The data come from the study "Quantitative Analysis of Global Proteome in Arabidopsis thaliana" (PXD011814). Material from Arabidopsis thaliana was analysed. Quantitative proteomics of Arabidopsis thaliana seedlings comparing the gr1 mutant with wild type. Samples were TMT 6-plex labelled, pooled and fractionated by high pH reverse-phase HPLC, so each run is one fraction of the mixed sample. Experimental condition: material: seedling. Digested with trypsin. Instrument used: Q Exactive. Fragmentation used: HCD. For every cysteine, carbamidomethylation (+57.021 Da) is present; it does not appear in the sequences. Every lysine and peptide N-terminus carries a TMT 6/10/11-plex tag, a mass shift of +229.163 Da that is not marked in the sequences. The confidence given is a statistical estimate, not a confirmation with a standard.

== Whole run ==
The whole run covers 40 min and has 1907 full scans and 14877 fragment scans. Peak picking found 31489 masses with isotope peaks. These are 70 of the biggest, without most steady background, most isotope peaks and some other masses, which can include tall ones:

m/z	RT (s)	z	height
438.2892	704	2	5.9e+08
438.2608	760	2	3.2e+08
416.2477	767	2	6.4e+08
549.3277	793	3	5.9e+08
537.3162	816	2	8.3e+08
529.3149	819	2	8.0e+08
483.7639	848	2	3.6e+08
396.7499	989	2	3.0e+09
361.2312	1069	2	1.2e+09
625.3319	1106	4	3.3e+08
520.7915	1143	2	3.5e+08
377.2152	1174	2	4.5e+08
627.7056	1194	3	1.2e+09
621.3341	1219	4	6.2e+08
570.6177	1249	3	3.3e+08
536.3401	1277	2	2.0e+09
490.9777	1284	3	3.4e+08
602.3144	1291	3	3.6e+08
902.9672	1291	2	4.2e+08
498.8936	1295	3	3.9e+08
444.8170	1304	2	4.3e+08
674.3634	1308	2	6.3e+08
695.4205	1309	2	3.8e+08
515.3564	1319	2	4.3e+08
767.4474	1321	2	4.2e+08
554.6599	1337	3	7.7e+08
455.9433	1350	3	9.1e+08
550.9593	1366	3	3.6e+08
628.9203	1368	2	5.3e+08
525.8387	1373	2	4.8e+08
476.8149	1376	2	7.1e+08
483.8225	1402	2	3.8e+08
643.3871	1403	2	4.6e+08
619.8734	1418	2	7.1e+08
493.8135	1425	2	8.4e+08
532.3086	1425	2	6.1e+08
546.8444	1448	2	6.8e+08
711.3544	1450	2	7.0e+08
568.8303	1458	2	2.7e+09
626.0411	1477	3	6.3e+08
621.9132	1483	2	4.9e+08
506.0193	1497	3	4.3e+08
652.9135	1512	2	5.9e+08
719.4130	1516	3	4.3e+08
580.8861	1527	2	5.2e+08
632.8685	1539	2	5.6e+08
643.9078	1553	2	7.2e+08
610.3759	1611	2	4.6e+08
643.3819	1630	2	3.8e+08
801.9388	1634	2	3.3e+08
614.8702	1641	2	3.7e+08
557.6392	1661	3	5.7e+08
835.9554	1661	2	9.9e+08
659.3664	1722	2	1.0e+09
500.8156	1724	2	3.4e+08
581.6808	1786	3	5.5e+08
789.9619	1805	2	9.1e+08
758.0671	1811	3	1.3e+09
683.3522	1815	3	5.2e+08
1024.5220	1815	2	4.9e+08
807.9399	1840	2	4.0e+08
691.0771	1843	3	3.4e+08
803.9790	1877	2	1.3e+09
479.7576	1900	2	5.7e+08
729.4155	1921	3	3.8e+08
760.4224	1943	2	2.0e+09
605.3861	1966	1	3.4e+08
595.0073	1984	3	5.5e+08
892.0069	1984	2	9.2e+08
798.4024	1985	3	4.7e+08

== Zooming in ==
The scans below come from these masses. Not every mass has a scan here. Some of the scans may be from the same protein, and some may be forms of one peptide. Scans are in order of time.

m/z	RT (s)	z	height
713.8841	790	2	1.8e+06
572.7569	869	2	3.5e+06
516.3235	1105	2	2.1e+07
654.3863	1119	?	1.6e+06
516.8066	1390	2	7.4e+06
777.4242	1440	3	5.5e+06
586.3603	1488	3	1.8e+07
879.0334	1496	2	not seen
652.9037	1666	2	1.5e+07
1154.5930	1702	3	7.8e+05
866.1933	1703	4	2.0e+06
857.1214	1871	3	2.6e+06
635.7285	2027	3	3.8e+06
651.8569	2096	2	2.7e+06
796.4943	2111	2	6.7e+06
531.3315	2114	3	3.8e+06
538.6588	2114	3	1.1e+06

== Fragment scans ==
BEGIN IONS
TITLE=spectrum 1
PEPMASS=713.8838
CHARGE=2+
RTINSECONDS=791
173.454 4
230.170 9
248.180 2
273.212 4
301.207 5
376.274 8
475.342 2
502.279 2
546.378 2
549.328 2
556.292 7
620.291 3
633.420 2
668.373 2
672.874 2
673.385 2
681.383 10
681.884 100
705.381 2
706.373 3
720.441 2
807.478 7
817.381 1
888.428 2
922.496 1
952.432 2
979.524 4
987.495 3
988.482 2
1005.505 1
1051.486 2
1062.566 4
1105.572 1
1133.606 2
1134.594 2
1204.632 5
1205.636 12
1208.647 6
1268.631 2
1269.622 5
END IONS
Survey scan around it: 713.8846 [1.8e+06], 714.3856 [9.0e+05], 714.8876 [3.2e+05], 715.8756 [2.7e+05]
Peptide matches:
- AM(ox)GDSSSAVK (99%)
From: Protein NCA1 (NCA1, Q9M2V1)
Annotated peaks: 230.170 [whole tag], 273.212 [a1], 301.207 [b1], 376.274 [y1], 475.342 [y2], 546.378 [y3], 556.292 [b4-64], 620.291 [b4], 633.420 [y4], 681.884 [prec-64^2], 705.381 [prec-17^2], 720.441 [y5], 807.478 [y6], 817.381 [b7-64], 888.428 [b8-64], 922.496 [y7], 952.432 [b8], 979.524 [y8], 987.495 [b9-64], 1051.486 [b9], 1062.566 [y9-64]

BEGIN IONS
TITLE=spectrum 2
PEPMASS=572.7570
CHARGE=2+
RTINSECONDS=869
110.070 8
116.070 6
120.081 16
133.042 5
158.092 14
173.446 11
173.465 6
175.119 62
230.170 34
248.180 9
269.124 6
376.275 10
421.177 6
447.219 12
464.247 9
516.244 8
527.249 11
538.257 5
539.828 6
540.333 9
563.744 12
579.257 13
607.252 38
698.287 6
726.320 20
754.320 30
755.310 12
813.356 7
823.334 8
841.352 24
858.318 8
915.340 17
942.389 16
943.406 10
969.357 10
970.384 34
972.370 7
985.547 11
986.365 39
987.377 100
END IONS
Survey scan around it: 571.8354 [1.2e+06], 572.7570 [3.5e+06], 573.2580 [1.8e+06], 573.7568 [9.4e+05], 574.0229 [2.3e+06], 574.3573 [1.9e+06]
Peptide matches:
- GCCFSER (99%)
From: Coronatine-insensitive protein 1 (COI1, O04197)
Annotated peaks: 120.081 [imm F], 133.042 [imm C(cam)], 158.092 [y1-17], 175.119 [y1], 230.170 [whole tag], 447.219 [b2], 538.257 [y4], 563.744 [prec-18^2], 579.257 [a3], 607.252 [b3], 698.287 [y5], 726.320 [a4], 754.320 [b4], 813.356 [a5], 823.334 [b5-18], 841.352 [b5], 858.318 [y6], 970.384 [b6]

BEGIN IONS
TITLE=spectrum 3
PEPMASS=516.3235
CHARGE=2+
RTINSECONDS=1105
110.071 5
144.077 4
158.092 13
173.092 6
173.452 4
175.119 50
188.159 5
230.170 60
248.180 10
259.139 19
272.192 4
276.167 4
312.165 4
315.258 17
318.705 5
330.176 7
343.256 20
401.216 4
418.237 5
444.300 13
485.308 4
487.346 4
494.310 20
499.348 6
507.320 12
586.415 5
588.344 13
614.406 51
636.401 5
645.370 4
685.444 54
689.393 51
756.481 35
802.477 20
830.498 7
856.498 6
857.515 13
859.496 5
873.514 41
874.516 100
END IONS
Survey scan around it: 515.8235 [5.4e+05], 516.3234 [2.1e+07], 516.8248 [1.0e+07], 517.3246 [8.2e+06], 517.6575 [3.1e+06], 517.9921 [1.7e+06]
Peptide matches:
- LTAVAATR (99%)
From: Exportin-2 (CAS, Q9ZPY7)
Annotated peaks: 158.092 [y1-17], 173.092 [int TA], 175.119 [y1], 230.170 [whole tag], 259.139 [y2-17], 276.167 [y2], 315.258 [a1], 330.176 [y3-17], 343.256 [b1], 401.216 [y4-17], 418.237 [y4], 444.300 [b2], 487.346 [a3], 507.320 [prec-18^2], 586.415 [a4], 588.344 [y6], 614.406 [b4], 685.444 [b5], 689.393 [y7], 756.481 [b6]

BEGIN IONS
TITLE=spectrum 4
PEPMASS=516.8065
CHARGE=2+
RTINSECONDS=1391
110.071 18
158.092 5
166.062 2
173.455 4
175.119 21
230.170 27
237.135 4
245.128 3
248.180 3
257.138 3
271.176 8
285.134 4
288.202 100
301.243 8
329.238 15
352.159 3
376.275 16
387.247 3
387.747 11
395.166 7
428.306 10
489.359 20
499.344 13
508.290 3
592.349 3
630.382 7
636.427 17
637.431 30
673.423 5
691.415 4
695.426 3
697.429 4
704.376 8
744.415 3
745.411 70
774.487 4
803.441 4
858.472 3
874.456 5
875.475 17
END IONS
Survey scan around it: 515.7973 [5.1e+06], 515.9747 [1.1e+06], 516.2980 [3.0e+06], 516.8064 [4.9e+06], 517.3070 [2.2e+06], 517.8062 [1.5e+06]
Peptide matches:
- VVAMDLR (99%)
From: Protein phosphatase methylesterase 1 (At4g10050, A0A654FMS2)
Annotated peaks: 158.092 [y1-17], 175.119 [y1], 230.170 [whole tag], 271.176 [y2-17], 288.202 [y2], 301.243 [a1], 329.238 [b1], 428.306 [b2], 499.344 [b3], 508.290 [prec-17^2], 630.382 [b4], 704.376 [y6], 745.411 [b5]

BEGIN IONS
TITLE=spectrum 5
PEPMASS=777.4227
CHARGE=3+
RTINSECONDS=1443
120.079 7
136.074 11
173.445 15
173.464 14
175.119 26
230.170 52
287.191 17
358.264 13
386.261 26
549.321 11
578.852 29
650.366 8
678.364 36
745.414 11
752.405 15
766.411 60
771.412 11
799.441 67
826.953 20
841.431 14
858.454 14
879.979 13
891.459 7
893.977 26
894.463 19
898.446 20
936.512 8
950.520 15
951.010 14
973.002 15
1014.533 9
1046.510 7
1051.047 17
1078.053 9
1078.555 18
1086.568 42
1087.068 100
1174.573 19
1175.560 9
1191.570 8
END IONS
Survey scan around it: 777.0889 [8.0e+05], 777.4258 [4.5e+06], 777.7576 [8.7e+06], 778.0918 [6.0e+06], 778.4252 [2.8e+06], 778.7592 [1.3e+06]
Peptide matches:
- GVYEYGFEKPSAIQQR (99%)
From: Eukaryotic initiation factor 4A-III homolog (EIF4A3, Q94A52)
Annotated peaks: 120.079 [imm F], 136.074 [imm Y], 175.119 [y1], 230.170 [whole tag], 287.191 [b1], 358.264 [a2], 386.261 [b2], 549.321 [b3], 578.852 [y8^2], 650.366 [a4], 678.364 [b4], 745.414 [y11^2], 766.411 [b9^2], 771.412 [prec-18^3], 799.441 [y7], 826.953 [y12^2], 841.431 [b5], 858.454 [b11^2], 891.459 [y13^2], 893.977 [b12^2], 898.446 [b6], 950.520 [b13^2], 973.002 [y14^2], 1014.533 [b14^2], 1078.555 [b15^2], 1174.573 [b8]

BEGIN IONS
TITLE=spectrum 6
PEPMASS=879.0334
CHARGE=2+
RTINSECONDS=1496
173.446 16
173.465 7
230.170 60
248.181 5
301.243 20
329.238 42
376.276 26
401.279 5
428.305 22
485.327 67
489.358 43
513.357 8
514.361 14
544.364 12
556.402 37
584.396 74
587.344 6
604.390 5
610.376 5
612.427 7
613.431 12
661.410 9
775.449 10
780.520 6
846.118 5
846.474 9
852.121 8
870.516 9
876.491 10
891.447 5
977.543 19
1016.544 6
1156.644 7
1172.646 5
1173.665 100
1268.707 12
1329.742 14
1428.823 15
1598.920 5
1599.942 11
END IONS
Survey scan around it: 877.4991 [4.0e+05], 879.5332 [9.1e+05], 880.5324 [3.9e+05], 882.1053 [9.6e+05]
Peptide matches:
- VVGVPVTTNGDLK (99%)
From: Pyrophosphate--fructose 6-phosphate 1-phosphotransferase subunit alpha 1 (PFP-ALPHA1, Q9SYP2)
Annotated peaks: 230.170 [whole tag], 301.243 [a1], 329.238 [b1], 376.276 [y1], 428.305 [b2], 485.327 [b3], 489.358 [y2], 556.402 [a4], 584.396 [b4], 587.344 [y9^2], 604.390 [y3], 661.410 [y4], 775.449 [y5], 780.520 [b6], 870.516 [prec-17^2], 876.491 [y6], 977.543 [y7], 1156.644 [y9-17], 1173.665 [y9], 1268.707 [b11], 1329.742 [y11], 1428.823 [y12]

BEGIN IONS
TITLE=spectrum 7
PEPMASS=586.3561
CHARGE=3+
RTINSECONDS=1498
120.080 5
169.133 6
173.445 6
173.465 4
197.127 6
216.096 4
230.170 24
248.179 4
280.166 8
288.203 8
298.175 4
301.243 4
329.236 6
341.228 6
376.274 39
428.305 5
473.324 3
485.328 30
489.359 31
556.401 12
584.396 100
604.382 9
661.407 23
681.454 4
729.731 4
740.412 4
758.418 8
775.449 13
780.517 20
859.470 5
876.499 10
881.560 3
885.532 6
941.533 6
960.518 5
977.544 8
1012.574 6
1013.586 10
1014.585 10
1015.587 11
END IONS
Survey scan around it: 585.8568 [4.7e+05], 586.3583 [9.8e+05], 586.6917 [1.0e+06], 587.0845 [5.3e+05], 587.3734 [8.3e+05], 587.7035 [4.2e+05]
The same neutral mass as scan 6, at another charge and at about the same time. The peaks in common include scan 6's b6, y1, y2, y3, y4, y5, y6 and y7.
Peptide matches:
- VVGVPVTTNGDLK (99%)
From: Pyrophosphate--fructose 6-phosphate 1-phosphotransferase subunit alpha 1 (PFP-ALPHA1, Q9SYP2)
Annotated peaks: 169.133 [int VP-28], 197.127 [int VP], 216.096 [int TN], 230.170 [whole tag], 280.166 [int PVT-18], 298.175 [int PVT], 301.243 [a1], 329.236 [b1], 376.274 [y1], 428.305 [b2], 485.328 [b3], 489.359 [y2], 556.401 [a4], 584.396 [b4], 604.382 [y3], 661.407 [y4], 681.454 [b5], 758.418 [y5-17], 775.449 [y5], 780.517 [b6], 859.470 [y6-17], 876.499 [y6], 881.560 [b7], 960.518 [y7-17], 977.544 [y7]

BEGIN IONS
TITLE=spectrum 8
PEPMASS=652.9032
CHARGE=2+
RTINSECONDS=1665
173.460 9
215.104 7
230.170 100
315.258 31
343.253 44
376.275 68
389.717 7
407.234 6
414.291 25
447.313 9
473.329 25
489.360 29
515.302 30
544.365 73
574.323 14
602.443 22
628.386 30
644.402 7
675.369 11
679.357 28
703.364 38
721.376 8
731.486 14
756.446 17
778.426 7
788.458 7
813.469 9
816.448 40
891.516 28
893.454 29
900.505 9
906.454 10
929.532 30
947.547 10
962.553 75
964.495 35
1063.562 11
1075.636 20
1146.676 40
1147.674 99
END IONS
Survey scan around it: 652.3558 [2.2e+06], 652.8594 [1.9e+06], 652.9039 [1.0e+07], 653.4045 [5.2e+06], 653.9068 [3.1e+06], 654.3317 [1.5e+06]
Peptide matches:
- IACELLK (99%)
From: Exportin-2 (CAS, Q9ZPY7)
Annotated peaks: 230.170 [whole tag], 315.258 [a1], 343.253 [b1], 376.275 [y1], 414.291 [b2], 489.360 [y2], 574.323 [b3], 602.443 [y3], 675.369 [a4], 703.364 [b4], 731.486 [y4], 788.458 [a5], 816.448 [b5], 891.516 [y5], 929.532 [b6], 962.553 [y6]
Another precursor seems to contribute: DGLLQGSSANL (2+, m/z 652.35): 515.302 [b3], 628.386 [b4], 756.446 [b5], 813.469 [b6]

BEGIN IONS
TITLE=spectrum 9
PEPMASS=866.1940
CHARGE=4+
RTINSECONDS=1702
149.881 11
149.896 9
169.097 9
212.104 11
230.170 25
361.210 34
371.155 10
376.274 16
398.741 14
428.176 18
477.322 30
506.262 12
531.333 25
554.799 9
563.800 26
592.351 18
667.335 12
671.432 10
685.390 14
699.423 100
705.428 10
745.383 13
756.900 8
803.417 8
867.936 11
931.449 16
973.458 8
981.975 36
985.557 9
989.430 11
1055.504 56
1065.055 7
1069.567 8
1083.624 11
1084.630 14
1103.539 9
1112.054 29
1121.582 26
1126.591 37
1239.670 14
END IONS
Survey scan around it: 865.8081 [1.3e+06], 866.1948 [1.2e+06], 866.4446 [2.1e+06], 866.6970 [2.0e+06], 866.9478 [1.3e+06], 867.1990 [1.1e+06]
Peptide matches:
- ISTPAPASDGLLFTEQDRPN(deam)GQACLDTK (98%)
From: Bifunctional nuclease 1 (BBD1, Q9FWS6)
Annotated peaks: 169.097 [int PA], 230.170 [whole tag], 371.155 [int PASD], 376.274 [y1], 428.176 [int PASDG], 477.322 [y2], 531.333 [b3], 592.351 [y3], 667.335 [y10^2], 671.432 [a5], 699.423 [b5], 705.428 [y4], 745.383 [y11^2], 931.449 [y14^2], 973.458 [y15-17^2], 981.975 [y15^2], 1055.504 [y16^2], 1065.055 [b18^2], 1069.567 [b9], 1103.539 [y17-17^2], 1112.054 [y17^2], 1121.582 [y8], 1126.591 [b10], 1239.670 [b11]

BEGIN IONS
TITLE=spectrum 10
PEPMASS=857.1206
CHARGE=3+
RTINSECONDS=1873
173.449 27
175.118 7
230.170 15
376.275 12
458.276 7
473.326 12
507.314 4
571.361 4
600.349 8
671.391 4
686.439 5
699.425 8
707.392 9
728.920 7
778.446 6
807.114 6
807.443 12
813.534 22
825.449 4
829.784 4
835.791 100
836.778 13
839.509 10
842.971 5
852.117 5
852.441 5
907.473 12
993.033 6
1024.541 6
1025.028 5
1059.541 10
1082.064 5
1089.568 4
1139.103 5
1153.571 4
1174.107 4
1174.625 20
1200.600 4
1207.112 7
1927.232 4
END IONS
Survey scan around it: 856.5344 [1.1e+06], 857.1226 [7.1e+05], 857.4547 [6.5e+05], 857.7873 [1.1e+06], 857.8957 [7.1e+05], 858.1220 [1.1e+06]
Peptide matches:
- LDAAALKGEEVEM(ox)ESLFSR (80%)
From: Protein LUTEIN DEFICIENT 5, chloroplastic (CYP97A3, Q93VK5), if the peptide is right
Annotated peaks: 175.118 [y1], 230.170 [whole tag], 458.276 [b2], 571.361 [b7^2], 600.349 [b4], 671.391 [b5], 728.920 [b10^2], 778.446 [b11^2], 842.971 [b12^2], 907.473 [b13-18^2], 1024.541 [b15^2]

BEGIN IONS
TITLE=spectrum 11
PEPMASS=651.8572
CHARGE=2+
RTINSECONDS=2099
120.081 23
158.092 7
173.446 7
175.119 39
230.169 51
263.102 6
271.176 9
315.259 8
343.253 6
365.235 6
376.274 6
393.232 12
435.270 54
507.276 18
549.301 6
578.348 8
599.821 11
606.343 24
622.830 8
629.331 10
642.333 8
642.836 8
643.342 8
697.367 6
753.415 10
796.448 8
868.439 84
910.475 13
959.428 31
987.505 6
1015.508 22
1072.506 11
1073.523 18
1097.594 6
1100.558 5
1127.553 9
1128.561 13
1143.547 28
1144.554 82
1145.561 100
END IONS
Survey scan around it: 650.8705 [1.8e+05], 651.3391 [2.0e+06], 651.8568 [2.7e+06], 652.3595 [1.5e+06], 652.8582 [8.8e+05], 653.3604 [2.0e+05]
Peptide matches:
- YNVFDFLR (99%)
From: Uncharacterized protein T2E22.20 (T2E22.20, Q9C7A7)
Annotated peaks: 120.081 [imm F], 158.092 [y1-17], 175.119 [y1], 230.169 [whole tag], 263.102 [int FD], 271.176 [y2-17], 365.235 [a1], 393.232 [b1], 435.270 [y3], 507.276 [b2], 578.348 [a3], 606.343 [b3], 643.342 [prec-17^2], 697.367 [y5], 753.415 [b4], 868.439 [b5], 910.475 [y7], 1015.508 [b6]

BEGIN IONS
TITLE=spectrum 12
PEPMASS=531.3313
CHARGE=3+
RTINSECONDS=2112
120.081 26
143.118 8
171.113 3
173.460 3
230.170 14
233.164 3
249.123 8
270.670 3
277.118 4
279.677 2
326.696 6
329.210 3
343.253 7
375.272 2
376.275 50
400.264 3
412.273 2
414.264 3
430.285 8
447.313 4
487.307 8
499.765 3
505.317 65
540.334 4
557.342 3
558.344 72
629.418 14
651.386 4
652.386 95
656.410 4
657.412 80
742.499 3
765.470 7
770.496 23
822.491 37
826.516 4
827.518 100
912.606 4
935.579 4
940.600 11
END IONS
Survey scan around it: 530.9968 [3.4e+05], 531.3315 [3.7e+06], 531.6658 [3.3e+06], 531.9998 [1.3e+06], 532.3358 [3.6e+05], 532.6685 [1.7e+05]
Peptide matches:
- LSQVLGIFEK (99%)
From: Exportin-2 (CAS, Q9ZPY7)
Annotated peaks: 120.081 [imm F], 143.118 [int LG-28], 171.113 [int LG], 230.170 [whole tag], 249.123 [int FE-28], 277.118 [int FE], 326.696 [y3^2], 343.253 [b1], 376.275 [y1], 412.273 [b2-18], 430.285 [b2], 487.307 [y2-18], 505.317 [y2], 540.334 [b3-18], 558.344 [b3], 629.418 [a4], 652.386 [y3], 657.412 [b4], 742.499 [a5], 765.470 [y4], 770.496 [b5], 822.491 [y5], 827.518 [b6], 912.606 [a7], 935.579 [y6], 940.600 [b7]

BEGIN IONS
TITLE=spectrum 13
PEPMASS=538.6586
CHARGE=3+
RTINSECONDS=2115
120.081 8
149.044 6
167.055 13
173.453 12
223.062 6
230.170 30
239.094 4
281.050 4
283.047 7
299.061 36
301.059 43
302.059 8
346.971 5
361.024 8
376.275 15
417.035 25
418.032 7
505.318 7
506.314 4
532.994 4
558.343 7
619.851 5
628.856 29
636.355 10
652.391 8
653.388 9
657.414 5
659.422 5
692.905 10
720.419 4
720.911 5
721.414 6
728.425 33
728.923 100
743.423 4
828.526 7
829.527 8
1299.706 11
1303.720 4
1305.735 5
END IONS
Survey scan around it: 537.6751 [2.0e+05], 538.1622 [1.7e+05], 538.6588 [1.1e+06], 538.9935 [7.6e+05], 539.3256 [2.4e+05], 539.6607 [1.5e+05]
Peptide matches: unassigned

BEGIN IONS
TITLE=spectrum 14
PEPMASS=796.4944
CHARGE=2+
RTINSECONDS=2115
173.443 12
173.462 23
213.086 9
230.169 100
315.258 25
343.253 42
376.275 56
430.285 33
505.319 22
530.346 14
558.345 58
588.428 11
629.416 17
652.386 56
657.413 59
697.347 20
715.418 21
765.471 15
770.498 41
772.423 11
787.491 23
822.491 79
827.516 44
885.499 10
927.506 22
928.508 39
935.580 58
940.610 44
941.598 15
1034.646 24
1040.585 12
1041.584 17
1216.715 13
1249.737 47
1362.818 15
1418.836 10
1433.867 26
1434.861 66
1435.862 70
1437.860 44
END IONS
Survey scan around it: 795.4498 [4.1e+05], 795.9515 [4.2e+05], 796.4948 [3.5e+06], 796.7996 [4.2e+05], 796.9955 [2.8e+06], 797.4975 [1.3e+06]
The same neutral mass as scan 12, at another charge and at about the same time. The peaks in common include that scan's b6, b7, y1, y2, y3, y4, y5 and y6.
Peptide matches:
- LSQVLGIFEK (99%)
From: Exportin-2 (CAS, Q9ZPY7)
Annotated peaks: 230.169 [whole tag], 315.258 [a1], 343.253 [b1], 376.275 [y1], 430.285 [b2], 505.319 [y2], 530.346 [a3], 558.345 [b3], 629.416 [a4], 652.386 [y3], 657.413 [b4], 765.471 [y4], 770.498 [b5], 787.491 [prec-18^2], 822.491 [y5], 827.516 [b6], 935.580 [y6], 940.610 [b7], 1034.646 [y7], 1216.715 [b9], 1249.737 [y9]

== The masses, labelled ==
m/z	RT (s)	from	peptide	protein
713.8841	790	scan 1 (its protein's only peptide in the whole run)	AM(ox)GDSSSAVK	NCA1 (rests on one peptide)
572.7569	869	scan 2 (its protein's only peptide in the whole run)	GCCFSER	COI1 (rests on one peptide)
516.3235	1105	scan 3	LTAVAATR	CAS
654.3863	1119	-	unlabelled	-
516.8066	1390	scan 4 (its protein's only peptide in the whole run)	VVAMDLR	Protein phosphatase methylesterase 1 (A0A654FMS2) (rests on one peptide)
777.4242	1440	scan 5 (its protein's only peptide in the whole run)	GVYEYGFEKPSAIQQR	EIF4A3 (rests on one peptide)
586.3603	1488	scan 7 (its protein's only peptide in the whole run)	VVGVPVTTNGDLK	PFP-ALPHA1 (rests on one peptide)
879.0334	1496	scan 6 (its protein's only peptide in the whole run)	VVGVPVTTNGDLK	PFP-ALPHA1 (rests on one peptide)
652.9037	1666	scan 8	IACELLK	CAS
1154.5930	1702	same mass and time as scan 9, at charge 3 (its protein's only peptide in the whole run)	ISTPAPASDGLLFTEQDRPN(deam)GQACLDTK	BBD1 (rests on one peptide)
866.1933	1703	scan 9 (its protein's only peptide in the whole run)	ISTPAPASDGLLFTEQDRPN(deam)GQACLDTK	BBD1 (rests on one peptide)
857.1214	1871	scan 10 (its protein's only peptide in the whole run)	LDAAALKGEEVEM(ox)ESLFSR (uncertain)	CYP97A3, if the peptide is right (rests on one peptide)
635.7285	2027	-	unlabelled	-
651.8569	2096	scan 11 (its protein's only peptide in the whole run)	YNVFDFLR	T2E22.20 (rests on one peptide)
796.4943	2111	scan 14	LSQVLGIFEK	CAS
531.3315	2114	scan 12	LSQVLGIFEK	CAS
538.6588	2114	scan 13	unlabelled	-

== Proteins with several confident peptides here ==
- Scans 3, 8, 12 and 14: 3 peptides of Exportin-2 (CAS, Q9ZPY7). These scans cover residues 392-398, 729-738 and 843-850 of its 972 residues.